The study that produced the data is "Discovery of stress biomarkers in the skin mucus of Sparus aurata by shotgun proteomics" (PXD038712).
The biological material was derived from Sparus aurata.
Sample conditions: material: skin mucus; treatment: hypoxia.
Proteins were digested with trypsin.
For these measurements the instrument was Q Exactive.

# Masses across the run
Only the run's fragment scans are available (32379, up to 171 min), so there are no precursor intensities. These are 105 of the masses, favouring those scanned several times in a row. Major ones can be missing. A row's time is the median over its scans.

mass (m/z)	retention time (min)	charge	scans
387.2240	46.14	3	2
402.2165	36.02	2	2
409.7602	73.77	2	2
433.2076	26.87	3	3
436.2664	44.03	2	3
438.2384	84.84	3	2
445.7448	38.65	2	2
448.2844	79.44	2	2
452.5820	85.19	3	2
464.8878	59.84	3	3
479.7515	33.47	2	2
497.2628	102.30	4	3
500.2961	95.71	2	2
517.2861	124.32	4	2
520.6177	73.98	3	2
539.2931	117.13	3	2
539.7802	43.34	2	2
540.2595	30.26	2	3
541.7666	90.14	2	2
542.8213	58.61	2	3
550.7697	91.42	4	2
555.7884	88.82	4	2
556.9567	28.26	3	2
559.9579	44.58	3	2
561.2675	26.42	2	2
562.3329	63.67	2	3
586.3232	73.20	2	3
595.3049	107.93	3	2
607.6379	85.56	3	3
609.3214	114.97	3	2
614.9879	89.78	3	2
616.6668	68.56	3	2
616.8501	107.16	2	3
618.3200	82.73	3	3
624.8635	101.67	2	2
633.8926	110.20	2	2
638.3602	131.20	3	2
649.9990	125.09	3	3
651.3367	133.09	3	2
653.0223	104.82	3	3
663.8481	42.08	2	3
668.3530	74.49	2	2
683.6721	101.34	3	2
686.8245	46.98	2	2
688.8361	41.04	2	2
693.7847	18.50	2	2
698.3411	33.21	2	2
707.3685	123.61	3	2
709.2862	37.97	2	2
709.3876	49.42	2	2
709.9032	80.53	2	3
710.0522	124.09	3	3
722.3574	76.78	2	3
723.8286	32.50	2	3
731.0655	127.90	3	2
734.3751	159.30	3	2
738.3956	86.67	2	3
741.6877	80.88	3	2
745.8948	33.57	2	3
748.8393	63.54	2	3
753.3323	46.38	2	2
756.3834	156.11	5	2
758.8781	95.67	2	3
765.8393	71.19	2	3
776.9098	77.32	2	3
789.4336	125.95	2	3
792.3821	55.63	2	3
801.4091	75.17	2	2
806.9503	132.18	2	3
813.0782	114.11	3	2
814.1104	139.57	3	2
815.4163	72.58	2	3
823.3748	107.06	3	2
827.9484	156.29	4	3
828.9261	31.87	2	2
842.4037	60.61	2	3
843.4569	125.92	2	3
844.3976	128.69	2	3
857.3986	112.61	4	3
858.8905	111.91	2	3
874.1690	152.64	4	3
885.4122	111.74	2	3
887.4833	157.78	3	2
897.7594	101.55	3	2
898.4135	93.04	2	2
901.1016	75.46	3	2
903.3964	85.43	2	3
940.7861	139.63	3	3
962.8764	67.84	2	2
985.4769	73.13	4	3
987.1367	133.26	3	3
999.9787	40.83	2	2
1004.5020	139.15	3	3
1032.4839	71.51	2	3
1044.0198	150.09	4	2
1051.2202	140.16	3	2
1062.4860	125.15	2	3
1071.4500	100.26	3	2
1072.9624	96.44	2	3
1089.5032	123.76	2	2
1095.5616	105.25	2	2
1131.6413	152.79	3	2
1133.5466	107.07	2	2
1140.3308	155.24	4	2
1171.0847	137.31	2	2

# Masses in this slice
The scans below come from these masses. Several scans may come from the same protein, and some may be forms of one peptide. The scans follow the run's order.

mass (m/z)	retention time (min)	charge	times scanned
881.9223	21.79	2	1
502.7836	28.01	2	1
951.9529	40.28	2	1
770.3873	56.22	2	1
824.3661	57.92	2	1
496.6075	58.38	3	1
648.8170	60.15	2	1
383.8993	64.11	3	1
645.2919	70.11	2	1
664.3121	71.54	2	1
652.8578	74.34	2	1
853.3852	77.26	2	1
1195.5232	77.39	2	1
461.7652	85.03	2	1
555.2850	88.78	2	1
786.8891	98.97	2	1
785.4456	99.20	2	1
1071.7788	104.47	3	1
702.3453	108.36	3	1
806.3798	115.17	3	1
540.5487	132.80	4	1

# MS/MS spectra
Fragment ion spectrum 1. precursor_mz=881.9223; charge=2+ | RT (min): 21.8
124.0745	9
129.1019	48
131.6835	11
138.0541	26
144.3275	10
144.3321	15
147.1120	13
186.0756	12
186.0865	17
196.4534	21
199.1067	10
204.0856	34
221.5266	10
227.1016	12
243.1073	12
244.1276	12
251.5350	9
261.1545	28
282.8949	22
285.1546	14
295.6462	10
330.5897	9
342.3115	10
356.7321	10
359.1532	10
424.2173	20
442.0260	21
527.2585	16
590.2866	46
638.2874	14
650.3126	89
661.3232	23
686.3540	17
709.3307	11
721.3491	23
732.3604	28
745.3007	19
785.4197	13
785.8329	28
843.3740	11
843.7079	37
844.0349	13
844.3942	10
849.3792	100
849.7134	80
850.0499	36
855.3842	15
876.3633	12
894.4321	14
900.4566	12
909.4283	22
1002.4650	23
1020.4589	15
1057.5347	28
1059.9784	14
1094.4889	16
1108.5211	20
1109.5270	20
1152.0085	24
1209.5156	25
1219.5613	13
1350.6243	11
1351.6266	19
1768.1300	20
Putative IDs:
  VGQQNQAQSTAPEYNK (prob. 0.99)
Labelled peaks: {"y5": 650.31, "a2": 129.10, "y2": 261.15, "y6": 721.35, "y8": 909.43, "y10+i": 1109.53, "y10": 1108.52, "y3": 424.22, "b5": 527.26, "y9-NH3": 1020.46, "b3": 285.15, "b6-NH3": 638.29, "y1": 147.11, "y11-NH3": 1219.56, "y2-NH3": 244.13, "y12": 1350.62, "b7-NH3": 709.33}

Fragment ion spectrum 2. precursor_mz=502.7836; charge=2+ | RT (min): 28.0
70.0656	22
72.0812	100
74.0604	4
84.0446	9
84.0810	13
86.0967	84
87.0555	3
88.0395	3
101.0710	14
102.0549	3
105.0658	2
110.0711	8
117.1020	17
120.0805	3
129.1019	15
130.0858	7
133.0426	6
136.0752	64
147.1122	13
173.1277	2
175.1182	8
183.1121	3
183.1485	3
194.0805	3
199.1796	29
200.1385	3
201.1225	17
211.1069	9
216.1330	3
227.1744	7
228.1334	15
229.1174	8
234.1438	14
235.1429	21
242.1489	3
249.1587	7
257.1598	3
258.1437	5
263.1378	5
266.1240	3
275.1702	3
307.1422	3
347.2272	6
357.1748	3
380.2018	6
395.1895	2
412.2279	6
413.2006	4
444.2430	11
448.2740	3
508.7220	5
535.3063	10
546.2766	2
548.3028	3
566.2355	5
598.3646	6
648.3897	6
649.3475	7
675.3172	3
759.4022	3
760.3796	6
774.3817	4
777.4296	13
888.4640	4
Putative IDs:
  VQEISTISK (prob. 0.99)
Labelled peaks: {"V immonium": 72.08, "L/I immonium": 86.10, "IS internal": 201.12, "b2": 228.13, "y1-H2O": 129.10, "Q immonium": 101.07, "y2": 234.14, "K-NH3 immonium": 84.08, "y1": 147.11, "y7": 777.43, "y8-H2O(2+)": 444.24, "y5": 535.31, "b2-NH3": 211.11, "E-H2O immonium": 84.04, "y1-NH3": 130.09, "y6": 648.39, "y3": 347.23, "y8-NH3": 888.46, "T immonium": 74.06, "b3": 357.17, "E immonium": 102.05, "IS-H2O internal": 183.11, "y4": 448.27, "y2-H2O": 216.13, "a2": 200.14, "IS-CO internal": 173.13}

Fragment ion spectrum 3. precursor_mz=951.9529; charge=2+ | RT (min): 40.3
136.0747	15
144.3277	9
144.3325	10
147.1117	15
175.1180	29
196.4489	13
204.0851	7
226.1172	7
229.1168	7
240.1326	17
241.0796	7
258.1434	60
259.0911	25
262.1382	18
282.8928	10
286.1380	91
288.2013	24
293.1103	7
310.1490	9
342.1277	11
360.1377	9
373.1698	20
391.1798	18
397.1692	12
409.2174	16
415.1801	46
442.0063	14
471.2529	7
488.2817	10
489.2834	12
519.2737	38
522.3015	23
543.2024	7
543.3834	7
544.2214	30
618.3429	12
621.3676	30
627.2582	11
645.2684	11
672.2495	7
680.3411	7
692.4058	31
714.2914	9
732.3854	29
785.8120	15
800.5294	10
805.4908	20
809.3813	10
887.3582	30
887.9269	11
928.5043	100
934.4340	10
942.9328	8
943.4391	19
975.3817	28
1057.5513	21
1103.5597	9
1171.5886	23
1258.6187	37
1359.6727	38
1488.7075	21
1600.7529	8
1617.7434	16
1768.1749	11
Putative IDs:
  (+42.01)-SGVEETSNEPVNVKEDK (prob. 0.99)
Labelled peaks: {"y8": 928.50, "b3": 286.14, "a3": 258.14, "b4": 415.18, "y12": 1359.67, "y4": 519.27, "y11": 1258.62, "b5": 544.22, "y6": 732.39, "b9": 975.38, "EE internal": 259.09, "y10": 1171.59, "y9": 1057.55, "y13": 1488.71, "y3-H2O": 373.17, "parent-NH3(2+)": 943.44, "y3": 391.18, "y2": 262.14, "y14": 1617.74, "y1": 147.11, "y5": 618.34, "b4-H2O": 397.17, "b6": 645.27, "EET-H2O internal": 342.13, "b6-H2O": 627.26, "y14(2+)": 809.38, "EET internal": 360.14, "b7-H2O": 714.29, "parent-H2O(2+)": 942.93, "y12(2+)": 680.34, "VE internal": 229.12, "NVKE internal": 471.25, "EE-H2O internal": 241.08}

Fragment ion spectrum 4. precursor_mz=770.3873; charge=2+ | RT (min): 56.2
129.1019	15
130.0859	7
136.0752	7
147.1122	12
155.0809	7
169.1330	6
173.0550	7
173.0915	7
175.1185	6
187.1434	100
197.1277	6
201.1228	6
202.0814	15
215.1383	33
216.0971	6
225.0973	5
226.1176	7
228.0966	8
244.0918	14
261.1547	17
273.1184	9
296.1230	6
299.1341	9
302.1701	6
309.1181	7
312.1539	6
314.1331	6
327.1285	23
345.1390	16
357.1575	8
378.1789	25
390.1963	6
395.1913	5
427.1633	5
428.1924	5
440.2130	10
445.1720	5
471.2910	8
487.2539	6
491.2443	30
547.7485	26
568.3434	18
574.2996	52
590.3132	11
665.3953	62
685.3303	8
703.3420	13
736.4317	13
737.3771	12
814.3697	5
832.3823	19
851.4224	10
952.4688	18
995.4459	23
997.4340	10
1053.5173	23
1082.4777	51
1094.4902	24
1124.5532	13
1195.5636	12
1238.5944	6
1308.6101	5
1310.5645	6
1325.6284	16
Putative IDs:
  TLSNATTNFVTENK (prob. 0.99)
Labelled peaks: {"a2": 187.14, "b2": 215.14, "y4": 491.24, "y9": 1053.52, "y8": 952.47, "y2": 261.15, "y12": 1325.63, "y1-H2O": 129.10, "y10": 1124.55, "y1": 147.11, "y6": 737.38, "y5": 590.31, "y7": 851.42, "SNA internal": 273.12, "y1-NH3": 130.09, "b3": 302.17, "y11": 1238.59, "b2-H2O": 197.13, "y3": 390.20, "b5": 487.25, "y12-NH3": 1308.61}
Another precursor seems to contribute: GDATLSYEEPVC(+57.02)AK (2+, m/z 770.35): b2 173.06, b3 244.09, b4 345.14, y3 378.18, y5 574.30, y6 703.34, y7 832.38, y8 995.45, y9 1082.48, y10 1195.56

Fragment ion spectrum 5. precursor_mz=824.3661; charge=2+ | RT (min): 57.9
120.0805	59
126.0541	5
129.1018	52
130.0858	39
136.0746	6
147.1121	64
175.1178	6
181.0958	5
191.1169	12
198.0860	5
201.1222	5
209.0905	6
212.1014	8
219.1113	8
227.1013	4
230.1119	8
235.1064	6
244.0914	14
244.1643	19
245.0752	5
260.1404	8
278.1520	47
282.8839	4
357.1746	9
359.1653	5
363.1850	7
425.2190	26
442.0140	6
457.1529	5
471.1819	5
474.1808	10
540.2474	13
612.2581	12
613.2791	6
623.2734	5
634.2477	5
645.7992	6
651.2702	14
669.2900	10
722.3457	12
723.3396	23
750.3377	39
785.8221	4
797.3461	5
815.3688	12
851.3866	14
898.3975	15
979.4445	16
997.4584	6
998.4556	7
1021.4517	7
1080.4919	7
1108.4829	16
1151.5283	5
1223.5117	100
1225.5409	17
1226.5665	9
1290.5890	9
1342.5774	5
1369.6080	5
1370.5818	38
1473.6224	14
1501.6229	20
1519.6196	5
Putative IDs:
  SDREYVTQEDFMK (prob. 0.99)
Labelled peaks: {"b10": 1223.51, "y1": 147.11, "F immonium": 120.08, "y1-H2O": 129.10, "y2": 278.15, "b6": 750.34, "y1-NH3": 130.09, "b11": 1370.58, "y3": 425.22, "y11(2+)": 723.34, "b12": 1501.62, "b9": 1108.48, "b8": 979.44, "y7": 898.40, "b5": 651.27, "b7": 851.39, "a12": 1473.62, "y4": 540.25, "parent-H2O(2+)": 815.37, "b10(2+)": 612.26, "a6": 722.35, "y5": 669.29, "TQED internal": 474.18, "TQ-H2O internal": 212.10, "TQ internal": 230.11, "y2-H2O": 260.14, "a9": 1080.49, "y8+i": 998.46, "y8": 997.46, "Y immonium": 136.07, "a11": 1342.58, "a5": 623.27, "VT internal": 201.12, "b3": 359.17, "b5-NH3": 634.25, "b4-NH3": 471.18, "y6": 797.35, "ED internal": 245.08}

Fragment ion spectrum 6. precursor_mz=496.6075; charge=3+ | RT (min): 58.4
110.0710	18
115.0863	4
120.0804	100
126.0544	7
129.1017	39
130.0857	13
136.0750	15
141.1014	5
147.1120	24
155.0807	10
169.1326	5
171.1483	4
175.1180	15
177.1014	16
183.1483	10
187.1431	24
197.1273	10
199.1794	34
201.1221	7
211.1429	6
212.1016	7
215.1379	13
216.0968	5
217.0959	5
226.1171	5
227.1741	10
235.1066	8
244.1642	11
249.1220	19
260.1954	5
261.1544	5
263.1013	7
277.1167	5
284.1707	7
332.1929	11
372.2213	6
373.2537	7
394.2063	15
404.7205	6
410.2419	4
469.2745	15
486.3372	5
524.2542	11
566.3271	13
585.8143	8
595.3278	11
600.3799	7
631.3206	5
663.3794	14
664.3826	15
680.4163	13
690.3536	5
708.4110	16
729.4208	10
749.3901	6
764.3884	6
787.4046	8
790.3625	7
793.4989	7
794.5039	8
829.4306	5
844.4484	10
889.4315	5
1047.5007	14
Putative IDs:
  LLTISAVEERDGGK (prob. 0.90)
Labelled peaks: {"y1-H2O": 129.10, "a2": 199.18, "y1": 147.11, "y10": 1047.50, "y1-NH3": 130.09, "y10(2+)": 524.25, "b2": 227.17, "y7": 790.36, "y3": 261.15, "y12(2+)": 631.32, "y8": 889.43}
Another precursor seems to contribute: ARPVGGGLLPPPPGAK (3+, m/z 495.30): y4 372.22, y5 469.27, y6 566.33, b7 595.33, y7 663.38, b8 708.41

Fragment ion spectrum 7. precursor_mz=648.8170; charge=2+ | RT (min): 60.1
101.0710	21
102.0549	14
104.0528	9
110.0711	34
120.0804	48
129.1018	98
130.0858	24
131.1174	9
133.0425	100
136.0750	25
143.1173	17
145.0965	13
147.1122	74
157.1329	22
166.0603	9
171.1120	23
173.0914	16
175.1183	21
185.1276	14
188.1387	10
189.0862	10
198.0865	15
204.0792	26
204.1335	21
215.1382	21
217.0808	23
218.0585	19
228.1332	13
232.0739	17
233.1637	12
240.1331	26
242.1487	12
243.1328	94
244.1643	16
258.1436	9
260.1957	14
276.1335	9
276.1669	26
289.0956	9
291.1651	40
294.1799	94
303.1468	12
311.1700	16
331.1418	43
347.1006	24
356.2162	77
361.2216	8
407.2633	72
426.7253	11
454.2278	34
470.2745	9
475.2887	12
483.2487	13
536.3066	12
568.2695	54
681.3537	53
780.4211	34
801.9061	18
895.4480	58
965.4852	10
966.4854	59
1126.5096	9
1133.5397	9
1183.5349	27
Putative IDs:
  LGC(+57.02)ADVINYSGK (prob. 0.99)
Labelled peaks: {"C(cam) immonium": 133.04, "y1-H2O": 129.10, "y1": 147.11, "y9": 966.49, "y8": 895.45, "y5": 568.27, "y6": 681.35, "b3": 331.14, "y3": 291.17, "y7": 780.42, "y4": 454.23, "y11": 1183.53, "Y immonium": 136.08, "y1-NH3": 130.09, "C(+57.02)AD internal": 347.10, "b2": 171.11, "y2": 204.13, "a2": 143.12, "a3": 303.15, "y10": 1126.51, "GC(+57.02)A internal": 289.10}

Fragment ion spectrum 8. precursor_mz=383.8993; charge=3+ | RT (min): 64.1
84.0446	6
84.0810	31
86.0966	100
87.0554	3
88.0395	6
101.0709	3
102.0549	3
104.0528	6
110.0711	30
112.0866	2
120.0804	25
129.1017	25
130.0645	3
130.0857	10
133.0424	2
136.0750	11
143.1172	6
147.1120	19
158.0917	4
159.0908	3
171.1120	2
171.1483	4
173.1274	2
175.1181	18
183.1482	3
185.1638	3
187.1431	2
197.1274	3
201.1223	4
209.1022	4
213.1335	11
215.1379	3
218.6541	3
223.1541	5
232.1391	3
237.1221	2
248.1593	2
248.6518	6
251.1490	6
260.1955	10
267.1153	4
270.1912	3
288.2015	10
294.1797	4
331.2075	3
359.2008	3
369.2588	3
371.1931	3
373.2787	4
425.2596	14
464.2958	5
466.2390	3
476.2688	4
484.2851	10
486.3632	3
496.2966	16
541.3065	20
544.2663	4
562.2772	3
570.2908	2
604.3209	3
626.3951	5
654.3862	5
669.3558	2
Putative IDs:
  RLVDGLAHIR (prob. 0.99)
Labelled peaks: {"L/I immonium": 86.10, "H immonium": 110.07, "b5": 541.31, "y1": 175.12, "y4": 496.30, "y3": 425.26, "y3(2+)": 213.13, "y2": 288.20, "b4": 484.29, "GL-CO internal": 143.12, "HI internal": 251.15, "y4(2+)": 248.65, "D immonium": 88.04, "b6": 654.39, "HI-CO internal": 223.15, "a6": 626.40, "AH internal": 209.10, "y1-NH3": 158.09, "b3": 369.26, "b2": 270.19, "GL internal": 171.11, "R-NH3 immonium": 112.09}

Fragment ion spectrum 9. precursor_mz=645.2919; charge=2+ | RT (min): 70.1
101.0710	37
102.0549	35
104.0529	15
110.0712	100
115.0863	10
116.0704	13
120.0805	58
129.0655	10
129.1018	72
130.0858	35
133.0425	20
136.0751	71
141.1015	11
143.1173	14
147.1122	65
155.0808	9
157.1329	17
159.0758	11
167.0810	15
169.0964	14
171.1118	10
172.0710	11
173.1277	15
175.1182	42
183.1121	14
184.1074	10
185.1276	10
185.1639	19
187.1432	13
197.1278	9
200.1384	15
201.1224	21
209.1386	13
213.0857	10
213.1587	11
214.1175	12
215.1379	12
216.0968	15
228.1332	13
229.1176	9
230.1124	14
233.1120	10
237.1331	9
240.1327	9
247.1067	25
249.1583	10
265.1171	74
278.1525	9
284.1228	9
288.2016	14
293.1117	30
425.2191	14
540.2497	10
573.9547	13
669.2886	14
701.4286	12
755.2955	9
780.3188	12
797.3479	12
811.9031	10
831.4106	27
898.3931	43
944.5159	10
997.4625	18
Against scan 5, this peptide measures about 358.15 Da lighter. Recurring here: scan 5's y1, y2, y3, y4, y5, y6, y7 and y8.
Putative IDs:
  EYVTQEDFMK (prob. 0.99)
Labelled peaks: {"a2": 265.12, "y1-H2O": 129.10, "Y immonium": 136.08, "y1": 147.11, "F immonium": 120.08, "y7": 898.39, "Q immonium": 101.07, "y1-NH3": 130.09, "a1": 102.05, "b2": 293.11, "y8": 997.46, "M immonium": 104.05, "y5": 669.29, "y3": 425.22, "y6": 797.35, "y6-NH3": 780.32, "y4": 540.25, "y2": 278.15}

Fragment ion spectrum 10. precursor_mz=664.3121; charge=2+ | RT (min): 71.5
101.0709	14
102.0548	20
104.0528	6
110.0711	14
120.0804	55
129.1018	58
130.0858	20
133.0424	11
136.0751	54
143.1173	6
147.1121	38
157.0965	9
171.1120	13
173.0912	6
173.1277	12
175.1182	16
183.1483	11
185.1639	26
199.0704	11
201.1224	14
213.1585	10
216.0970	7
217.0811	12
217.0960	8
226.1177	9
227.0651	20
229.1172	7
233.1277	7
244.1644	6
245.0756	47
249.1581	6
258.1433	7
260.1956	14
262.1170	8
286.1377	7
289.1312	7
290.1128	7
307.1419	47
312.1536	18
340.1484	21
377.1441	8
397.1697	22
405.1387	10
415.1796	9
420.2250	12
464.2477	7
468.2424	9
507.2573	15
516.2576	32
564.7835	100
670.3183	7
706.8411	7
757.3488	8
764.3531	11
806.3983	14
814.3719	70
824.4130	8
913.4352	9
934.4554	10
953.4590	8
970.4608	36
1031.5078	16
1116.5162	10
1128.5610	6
Putative IDs:
  EDIGVGSYSIC(+57.02)K (prob. 0.99)
Labelled peaks: {"y7": 814.37, "y1-H2O": 129.10, "Y immonium": 136.08, "y2": 307.14, "b2": 245.08, "y1": 147.11, "y9": 970.46, "b4-H2O": 397.17, "b3-H2O": 340.15, "b2-H2O": 227.07, "a1": 102.05, "y1-NH3": 130.09, "y4": 507.26, "SI internal": 201.12, "IG internal": 171.11, "SI-CO internal": 173.13, "a2": 217.08, "y3": 420.23, "C(cam) immonium": 133.04, "GV internal": 157.10, "y8": 913.44, "b4": 415.18, "y6": 757.35, "y5": 670.32, "DI internal": 229.12, "DIG internal": 286.14, "y2-NH3": 290.11, "y2-H2O": 289.13, "IG-CO internal": 143.12}

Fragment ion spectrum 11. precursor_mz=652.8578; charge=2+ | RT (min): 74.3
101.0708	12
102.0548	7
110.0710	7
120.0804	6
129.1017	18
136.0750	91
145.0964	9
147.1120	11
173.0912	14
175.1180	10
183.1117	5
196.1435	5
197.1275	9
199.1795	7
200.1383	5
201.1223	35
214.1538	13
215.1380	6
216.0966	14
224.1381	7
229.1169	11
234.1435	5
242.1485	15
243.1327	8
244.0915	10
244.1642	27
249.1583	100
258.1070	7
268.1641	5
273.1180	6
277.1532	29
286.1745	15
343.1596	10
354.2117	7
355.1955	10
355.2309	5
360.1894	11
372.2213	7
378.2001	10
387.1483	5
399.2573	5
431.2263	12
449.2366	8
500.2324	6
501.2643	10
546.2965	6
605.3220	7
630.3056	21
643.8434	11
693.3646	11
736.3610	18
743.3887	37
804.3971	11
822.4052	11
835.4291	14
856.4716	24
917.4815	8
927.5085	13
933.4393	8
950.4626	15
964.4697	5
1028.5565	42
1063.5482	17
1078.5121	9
Putative IDs:
  YITAIIEEQPK (prob. 0.99)
Labelled peaks: {"a2": 249.16, "Y immonium": 136.08, "y9": 1028.56, "y6": 743.39, "b2": 277.15, "y2": 244.16, "y7": 856.47, "y5": 630.31, "y1-H2O": 129.10, "ITA internal": 286.17, "TA internal": 173.09, "y8": 927.51, "Q immonium": 101.07, "b4-H2O": 431.23, "parent-H2O(2+)": 643.84, "b3-H2O": 360.19, "y1": 147.11, "y4": 501.26, "b3": 378.20, "y3-NH3": 355.20, "IT-H2O internal": 197.13, "TA-CO internal": 145.10, "b4": 449.24, "IE internal": 243.13, "y3-H2O": 354.21, "y3": 372.22, "E immonium": 102.05, "EQ internal": 258.11, "IT internal": 215.14, "IEEQ internal": 500.23, "ITAI internal": 399.26, "ITA-H2O internal": 268.16, "EEQ internal": 387.15}
Another precursor seems to contribute: DINEVMNSGLSK (2+, m/z 653.82): b2 229.12, y2 234.14, b3 343.16, y6 605.32, y7 736.36, y8 835.43, y9 964.47, y10 1078.51

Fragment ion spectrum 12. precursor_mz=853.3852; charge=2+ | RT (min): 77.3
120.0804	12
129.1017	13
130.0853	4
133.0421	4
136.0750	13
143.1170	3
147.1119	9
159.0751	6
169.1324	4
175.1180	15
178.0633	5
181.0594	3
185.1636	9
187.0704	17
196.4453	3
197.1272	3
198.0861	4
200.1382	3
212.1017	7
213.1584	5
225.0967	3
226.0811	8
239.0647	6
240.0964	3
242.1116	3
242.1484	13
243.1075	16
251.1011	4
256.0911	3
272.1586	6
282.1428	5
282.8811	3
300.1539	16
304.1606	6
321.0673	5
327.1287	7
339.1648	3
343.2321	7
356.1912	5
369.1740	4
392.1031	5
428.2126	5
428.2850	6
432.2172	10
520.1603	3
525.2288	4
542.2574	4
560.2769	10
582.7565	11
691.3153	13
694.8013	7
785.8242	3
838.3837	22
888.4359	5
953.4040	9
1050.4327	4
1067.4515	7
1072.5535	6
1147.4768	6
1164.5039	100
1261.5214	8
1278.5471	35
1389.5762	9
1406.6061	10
Putative IDs:
  DAIQNPNDFMQQER (prob. 0.99)
Labelled peaks: {"y9": 1164.50, "y10": 1278.55, "y6": 838.38, "b2": 187.07, "QN internal": 243.11, "b3": 300.15, "y1": 175.12, "y5": 691.32, "IQ internal": 242.15, "F immonium": 120.08, "y9(2+)": 582.76, "y3": 432.22, "y4": 560.28, "y11": 1406.61, "y11-NH3": 1389.58, "y7": 953.40, "y10-NH3": 1261.52, "NP internal": 212.10, "PND internal": 327.13, "y8": 1067.45, "y11-H2O(2+)": 694.80, "a3": 272.16, "a2": 159.08, "y2": 304.16, "y9-NH3": 1147.48, "IQN internal": 356.19, "b4": 428.21, "b3-H2O": 282.14, "y8-NH3": 1050.43, "b5-NH3": 525.23, "b5": 542.26}

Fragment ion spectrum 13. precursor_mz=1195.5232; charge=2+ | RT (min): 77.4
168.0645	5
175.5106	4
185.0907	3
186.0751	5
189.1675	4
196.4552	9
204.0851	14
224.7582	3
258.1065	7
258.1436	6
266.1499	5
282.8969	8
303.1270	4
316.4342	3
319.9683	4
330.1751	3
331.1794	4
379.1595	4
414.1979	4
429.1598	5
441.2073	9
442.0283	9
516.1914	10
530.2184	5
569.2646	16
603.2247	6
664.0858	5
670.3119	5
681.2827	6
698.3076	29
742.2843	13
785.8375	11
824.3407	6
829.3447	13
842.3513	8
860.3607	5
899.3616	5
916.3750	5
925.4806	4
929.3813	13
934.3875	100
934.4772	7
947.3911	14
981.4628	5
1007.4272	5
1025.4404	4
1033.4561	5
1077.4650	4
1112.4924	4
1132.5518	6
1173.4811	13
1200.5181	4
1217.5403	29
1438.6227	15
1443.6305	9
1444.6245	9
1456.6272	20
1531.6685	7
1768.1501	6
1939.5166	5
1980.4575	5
Putative IDs:
  SGISSPSDESPEPSVPASGQQEMS (prob. 0.90)
Labelled peaks: {"y9": 934.39, "y12": 1217.54, "b15": 1456.63, "PASGQQ internal": 569.26, "b15-H2O": 1438.62, "b10": 947.39, "b10-H2O": 929.38, "b12": 1173.48, "PSDES internal": 516.19, "y14+i": 1444.62, "y14": 1443.63, "PASGQ internal": 441.21, "b9-H2O": 842.35, "QE internal": 258.11, "b3": 258.14, "b9": 860.36, "PSDE internal": 429.16, "y9-H2O": 916.38, "y10": 1033.46, "y12-NH3": 1200.52, "b5-H2O": 414.20, "SP internal": 185.09}

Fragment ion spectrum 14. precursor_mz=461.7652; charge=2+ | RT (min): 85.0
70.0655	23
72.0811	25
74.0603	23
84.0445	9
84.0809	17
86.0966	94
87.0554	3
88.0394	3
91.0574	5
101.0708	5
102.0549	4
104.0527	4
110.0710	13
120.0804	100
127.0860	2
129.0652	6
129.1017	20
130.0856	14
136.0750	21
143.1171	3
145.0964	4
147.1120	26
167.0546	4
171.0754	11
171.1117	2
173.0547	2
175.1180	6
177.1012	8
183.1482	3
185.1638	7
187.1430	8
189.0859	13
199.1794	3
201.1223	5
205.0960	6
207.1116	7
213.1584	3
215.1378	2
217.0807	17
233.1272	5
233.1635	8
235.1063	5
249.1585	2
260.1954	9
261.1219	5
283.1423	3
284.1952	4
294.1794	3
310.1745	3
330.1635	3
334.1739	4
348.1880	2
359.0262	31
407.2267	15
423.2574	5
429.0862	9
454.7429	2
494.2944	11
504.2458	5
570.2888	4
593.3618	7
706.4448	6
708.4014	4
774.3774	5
Putative IDs:
  TDLVAYLK (prob. 0.99)
Labelled peaks: {"L/I immonium": 86.10, "y1": 147.11, "V immonium": 72.08, "a1": 74.06, "Y immonium": 136.08, "y1-H2O": 129.10, "K-NH3 immonium": 84.08, "b2": 217.08, "y1-NH3": 130.09, "a2": 189.09, "y4": 494.29, "y2": 260.20, "y5": 593.36, "y6": 706.44, "y3": 423.26, "VAY internal": 334.17, "LVA internal": 284.20, "b3": 330.16, "D immonium": 88.04, "AYL internal": 348.19}

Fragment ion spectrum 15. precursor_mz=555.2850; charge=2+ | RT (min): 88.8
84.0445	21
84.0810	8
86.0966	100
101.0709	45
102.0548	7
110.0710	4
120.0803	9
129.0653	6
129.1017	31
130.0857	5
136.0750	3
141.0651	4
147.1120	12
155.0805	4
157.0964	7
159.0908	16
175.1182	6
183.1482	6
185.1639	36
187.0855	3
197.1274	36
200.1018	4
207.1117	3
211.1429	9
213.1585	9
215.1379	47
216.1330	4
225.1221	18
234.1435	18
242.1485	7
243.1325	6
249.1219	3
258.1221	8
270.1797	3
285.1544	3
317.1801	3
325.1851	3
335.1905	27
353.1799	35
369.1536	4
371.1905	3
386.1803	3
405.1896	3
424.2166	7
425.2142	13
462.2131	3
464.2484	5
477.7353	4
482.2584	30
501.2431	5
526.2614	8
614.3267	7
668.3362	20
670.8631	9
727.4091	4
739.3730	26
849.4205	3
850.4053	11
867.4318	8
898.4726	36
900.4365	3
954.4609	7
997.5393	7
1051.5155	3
Putative IDs:
  ELQAWFTSK (prob. 0.99)
Labelled peaks: {"L/I immonium": 86.10, "a2": 215.14, "Q immonium": 101.07, "b3-H2O": 353.18, "y1-H2O": 129.10, "y4": 482.26, "y3": 335.19, "y6": 739.37, "E-H2O immonium": 84.04, "y5": 668.34, "y2": 234.14, "b2-H2O": 225.12, "W immonium": 159.09, "y7-H2O(2+)": 425.21, "y1": 147.11, "y7-NH3": 850.41, "F immonium": 120.08, "y7": 867.43, "AW internal": 258.12, "K-NH3 immonium": 84.08, "LQ internal": 242.15, "a1": 102.05, "b4-H2O": 424.22, "b2": 243.13, "y4-H2O": 464.25, "y1-NH3": 130.09, "y2-H2O": 216.13, "QA internal": 200.10, "QAW internal": 386.18, "b3": 371.19, "FT internal": 249.12, "y3-H2O": 317.18, "AWF internal": 405.19, "y7-H2O": 849.42}

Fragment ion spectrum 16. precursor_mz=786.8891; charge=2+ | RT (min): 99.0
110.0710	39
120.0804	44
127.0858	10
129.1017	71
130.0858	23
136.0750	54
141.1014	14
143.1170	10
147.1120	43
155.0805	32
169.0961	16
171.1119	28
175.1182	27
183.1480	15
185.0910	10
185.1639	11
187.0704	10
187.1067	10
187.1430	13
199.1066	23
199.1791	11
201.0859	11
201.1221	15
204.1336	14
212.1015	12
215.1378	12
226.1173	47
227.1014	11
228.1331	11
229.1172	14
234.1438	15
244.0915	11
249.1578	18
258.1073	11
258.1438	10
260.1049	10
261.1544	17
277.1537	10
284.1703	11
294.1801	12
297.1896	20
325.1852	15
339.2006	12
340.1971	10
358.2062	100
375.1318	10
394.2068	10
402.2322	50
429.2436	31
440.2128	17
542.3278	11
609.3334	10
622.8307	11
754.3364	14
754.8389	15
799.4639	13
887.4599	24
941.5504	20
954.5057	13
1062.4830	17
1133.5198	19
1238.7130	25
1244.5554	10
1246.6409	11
Putative IDs:
  TPIQAGGYGEFSAFK (prob. 0.90)
Labelled peaks: {"y1-H2O": 129.10, "Y immonium": 136.08, "F immonium": 120.08, "y1": 147.11, "a2": 171.11, "b2": 199.11, "y1-NH3": 130.09, "y11": 1133.52, "y10": 1062.48, "y2": 294.18, "PIQ internal": 339.20, "y12-NH3": 1244.56, "y2-NH3": 277.15}

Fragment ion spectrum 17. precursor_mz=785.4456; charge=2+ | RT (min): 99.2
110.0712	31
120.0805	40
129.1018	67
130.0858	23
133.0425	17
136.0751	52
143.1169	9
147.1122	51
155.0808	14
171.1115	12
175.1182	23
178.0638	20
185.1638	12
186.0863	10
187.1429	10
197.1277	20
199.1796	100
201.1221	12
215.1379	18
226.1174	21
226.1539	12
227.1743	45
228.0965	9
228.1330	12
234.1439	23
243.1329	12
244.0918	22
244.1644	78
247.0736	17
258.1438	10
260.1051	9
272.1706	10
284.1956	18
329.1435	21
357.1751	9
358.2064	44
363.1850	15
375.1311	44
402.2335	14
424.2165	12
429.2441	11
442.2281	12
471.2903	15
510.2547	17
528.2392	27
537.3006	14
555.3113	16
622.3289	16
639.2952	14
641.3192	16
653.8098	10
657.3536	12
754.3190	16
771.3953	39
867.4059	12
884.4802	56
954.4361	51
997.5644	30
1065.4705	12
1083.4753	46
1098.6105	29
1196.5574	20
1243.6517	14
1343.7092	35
Putative IDs:
  LLGSTTIINADNIPK (prob. 0.99)
Labelled peaks: {"a2": 199.18, "y2": 244.16, "y1-H2O": 129.10, "y8": 884.48, "y1": 147.11, "b2": 227.17, "y7": 771.40, "y13": 1343.71, "y9": 997.56, "y10": 1098.61, "y1-NH3": 130.09, "b3": 284.20, "b6-H2O": 555.31, "y4": 471.29, "y6": 657.35, "y2-H2O": 226.15, "LGS internal": 258.14}

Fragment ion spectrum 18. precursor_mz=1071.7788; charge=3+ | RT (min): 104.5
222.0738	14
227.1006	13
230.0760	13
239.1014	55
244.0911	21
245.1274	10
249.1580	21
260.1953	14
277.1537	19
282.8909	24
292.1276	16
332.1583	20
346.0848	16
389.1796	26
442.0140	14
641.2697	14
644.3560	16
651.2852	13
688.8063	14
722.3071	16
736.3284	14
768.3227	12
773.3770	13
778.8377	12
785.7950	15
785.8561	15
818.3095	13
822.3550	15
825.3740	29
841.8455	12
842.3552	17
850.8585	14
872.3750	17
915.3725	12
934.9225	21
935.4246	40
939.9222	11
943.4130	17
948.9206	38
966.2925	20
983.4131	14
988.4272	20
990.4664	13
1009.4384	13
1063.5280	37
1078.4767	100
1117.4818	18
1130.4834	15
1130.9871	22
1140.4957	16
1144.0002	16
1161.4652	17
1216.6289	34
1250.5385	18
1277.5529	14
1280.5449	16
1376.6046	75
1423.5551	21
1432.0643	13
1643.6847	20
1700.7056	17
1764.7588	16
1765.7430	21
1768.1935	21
Putative IDs:
  FPSSAAGGSGPSHGSGGTGSGPVFNEDNDDDLYG at M+1 (prob. 0.90)
Labelled peaks: {"y2": 239.10, "b23(2+)": 948.92, "b20": 1643.68, "b3": 332.16, "b21": 1700.71, "DDD internal": 346.08, "b13": 1140.50, "b26(2+)": 1144.00, "b20(2+)": 822.36, "b21(2+)": 850.86, "y31-H2O(2+)": 1432.06, "b21-H2O(2+)": 841.85, "b19(2+)": 778.84, "b23-H2O(2+)": 939.92, "b2": 245.13}

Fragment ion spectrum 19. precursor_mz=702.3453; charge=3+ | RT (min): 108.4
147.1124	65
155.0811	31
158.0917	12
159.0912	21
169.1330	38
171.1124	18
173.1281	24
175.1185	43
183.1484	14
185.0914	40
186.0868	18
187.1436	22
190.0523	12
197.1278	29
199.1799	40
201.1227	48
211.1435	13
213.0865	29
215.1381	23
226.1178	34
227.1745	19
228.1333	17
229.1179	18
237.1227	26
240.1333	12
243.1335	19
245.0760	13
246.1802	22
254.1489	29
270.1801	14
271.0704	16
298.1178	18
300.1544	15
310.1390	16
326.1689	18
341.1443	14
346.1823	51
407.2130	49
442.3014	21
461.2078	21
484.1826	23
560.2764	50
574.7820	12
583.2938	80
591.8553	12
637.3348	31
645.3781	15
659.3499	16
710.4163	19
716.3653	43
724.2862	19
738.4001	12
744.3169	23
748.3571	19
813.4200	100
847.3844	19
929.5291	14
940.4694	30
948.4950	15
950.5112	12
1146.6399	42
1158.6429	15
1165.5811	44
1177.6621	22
Putative IDs:
  EWADLEPVPQDDGPNPVVK (prob. 0.90)
Labelled peaks: {"y11(2+)": 583.29, "y1": 147.11, "y11": 1165.58, "y9": 940.47, "y3(2+)": 173.13, "b4-H2O": 484.18, "b6": 744.32, "y2": 246.18, "W immonium": 159.09, "y4": 442.30, "y7": 710.42, "EPV internal": 326.17, "b2-H2O": 298.12, "ADL internal": 300.15, "PQD internal": 341.14, "y11-NH3(2+)": 574.78}

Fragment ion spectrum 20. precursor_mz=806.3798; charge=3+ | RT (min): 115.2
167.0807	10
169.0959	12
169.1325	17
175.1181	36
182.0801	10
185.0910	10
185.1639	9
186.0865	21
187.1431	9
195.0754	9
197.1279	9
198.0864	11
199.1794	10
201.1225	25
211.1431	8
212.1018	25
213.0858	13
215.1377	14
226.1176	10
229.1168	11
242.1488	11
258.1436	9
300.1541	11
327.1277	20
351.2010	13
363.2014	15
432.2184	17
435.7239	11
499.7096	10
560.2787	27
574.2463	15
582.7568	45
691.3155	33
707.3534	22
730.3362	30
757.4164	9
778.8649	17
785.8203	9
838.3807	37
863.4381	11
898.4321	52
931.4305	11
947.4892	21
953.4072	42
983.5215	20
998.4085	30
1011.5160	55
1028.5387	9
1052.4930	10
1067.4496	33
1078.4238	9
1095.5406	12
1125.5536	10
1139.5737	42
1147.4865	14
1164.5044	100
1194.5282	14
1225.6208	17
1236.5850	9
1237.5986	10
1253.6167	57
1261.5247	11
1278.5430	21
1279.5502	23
Against scan 12, the neutral mass is about 711.36 Da heavier. The peaks in common include that scan's y4, y5, y6, y7, y8, y9, y9(2+) and y10. Shifted by that mass: scan 12's b2 to 898.43 (b9 here), b3 to 1011.52 (b10 here), b4 to 1139.57 (b11 here), b5 to 1253.62 (b12 here).
Putative IDs:
  GAGQEIRDAIQNPNDFMQQER (prob. 0.99)
Labelled peaks: {"y9": 1164.50, "b12": 1253.62, "b10": 1011.52, "b9": 898.43, "y9(2+)": 582.76, "b11": 1139.57, "y7": 953.41, "y6": 838.38, "y1": 175.12, "y5": 691.32, "y8": 1067.45, "y4": 560.28, "NP internal": 212.10, "y10+i": 1279.55, "y10": 1278.54, "b3": 186.09, "PND internal": 327.13, "a10": 983.52, "a12": 1225.62, "y3": 432.22, "y9-NH3(2+)": 574.25, "y9-NH3": 1147.49, "y10-NH3": 1261.52, "y15(2+)": 931.43, "IQ internal": 242.15, "DAI internal": 300.15, "y17(2+)": 1052.49, "b12-NH3+i": 1237.60, "b12-NH3": 1236.59}

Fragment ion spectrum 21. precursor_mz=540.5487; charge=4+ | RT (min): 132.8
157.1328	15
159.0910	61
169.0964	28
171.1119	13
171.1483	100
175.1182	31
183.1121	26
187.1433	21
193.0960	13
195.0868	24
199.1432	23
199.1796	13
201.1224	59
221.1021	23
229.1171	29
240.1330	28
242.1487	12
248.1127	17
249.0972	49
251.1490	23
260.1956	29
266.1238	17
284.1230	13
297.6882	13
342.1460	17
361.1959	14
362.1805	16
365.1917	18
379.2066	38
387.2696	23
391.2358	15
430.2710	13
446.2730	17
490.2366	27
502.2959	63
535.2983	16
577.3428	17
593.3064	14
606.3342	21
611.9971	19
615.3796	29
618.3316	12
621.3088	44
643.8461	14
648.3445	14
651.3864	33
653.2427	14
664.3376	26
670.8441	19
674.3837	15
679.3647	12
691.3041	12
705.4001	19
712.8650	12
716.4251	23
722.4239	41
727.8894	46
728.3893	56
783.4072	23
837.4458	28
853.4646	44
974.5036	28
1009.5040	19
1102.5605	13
Putative IDs:
  VVQHLQPAALQHYVEWLK (prob. 0.99)
Labelled peaks: {"a2": 171.15, "W immonium": 159.09, "y12(2+)+i": 728.39, "y12(2+)": 727.89, "QHL internal": 379.21, "y2": 260.20, "PAA internal": 240.13, "y7": 974.50, "y6": 837.45, "y13-NH3(2+)": 783.41, "b2": 199.14, "y11-NH3(2+)": 670.84, "b6": 705.40, "VQH internal": 365.19, "b5": 577.34, "y3": 446.27, "y5": 674.38, "y10(2+)": 643.85, "y8": 1102.56, "y11(2+)": 679.36, "PAALQH internal": 618.33}

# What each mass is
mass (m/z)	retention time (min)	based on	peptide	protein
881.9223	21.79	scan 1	VGQQNQAQSTAPEYNK	FUBP3
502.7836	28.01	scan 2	VQEISTISK	rilp
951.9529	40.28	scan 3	(+42.01)-SGVEETSNEPVNVKEDK	FNTA
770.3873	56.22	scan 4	TLSNATTNFVTENK	CYRIA
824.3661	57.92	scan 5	SDREYVTQEDFMK	PSMC6
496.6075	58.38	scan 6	LLTISAVEERDGGK	Neural cell adhesion molecule L1-like protein (A0A671VY04)
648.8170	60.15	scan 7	LGC(+57.02)ADVINYSGK	TXNDC9
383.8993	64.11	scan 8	RLVDGLAHIR	MYBBP1A
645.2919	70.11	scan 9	EYVTQEDFMK	PSMC6
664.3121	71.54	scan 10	EDIGVGSYSIC(+57.02)K	RPS6KA3
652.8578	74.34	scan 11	YITAIIEEQPK	FNTA
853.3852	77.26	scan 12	DAIQNPNDFMQQER	CYRIA
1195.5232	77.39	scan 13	SGISSPSDESPEPSVPASGQQEMS	FNTA
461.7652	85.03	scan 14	TDLVAYLK	CYCS
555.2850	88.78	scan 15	ELQAWFTSK	Keratin, type I cytoskeletal 13-like (A0A671WCZ8) (or a close relative)
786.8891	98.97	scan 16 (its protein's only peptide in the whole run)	TPIQAGGYGEFSAFK	BRAF (rests on one peptide)
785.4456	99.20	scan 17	LLGSTTIINADNIPK	MYBBP1A
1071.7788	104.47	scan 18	FPSSAAGGSGPSHGSGGTGSGPVFNEDNDDDLYG at M+1	VCP
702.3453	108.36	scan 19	EWADLEPVPQDDGPNPVVK	FNTA
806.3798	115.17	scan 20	GAGQEIRDAIQNPNDFMQQER	CYRIA
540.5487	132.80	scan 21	VVQHLQPAALQHYVEWLK	MYBBP1A

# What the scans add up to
- Scans 3, 11, 13 and 19: 4 peptides of Protein farnesyltransferase/geranylgeranyltransferase type-1 subunit alpha (FNTA, A0A671YB80). These scans cover residues 2-18, 47-65, 130-140 and 350-373 of its 373 residues.
- Scans 4, 12 and 20: 3 peptides of Family with sequence similarity 49 member A (CYRIA, A0A671VKU8). These scans cover residues 84-104 and 222-235 of its 346 residues.
- Scans 5 and 9: 2 peptides of 26S proteasome regulatory subunit 10B (PSMC6, A0A671TVJ8). These scans cover residues 329-341 of its 361 residues.
- Scans 8, 17 and 21: 3 peptides of MYB binding protein (P160) 1a (MYBBP1A, A0A671TT56). These scans cover residues 69-78, 230-244 and 391-408 of its 1287 residues.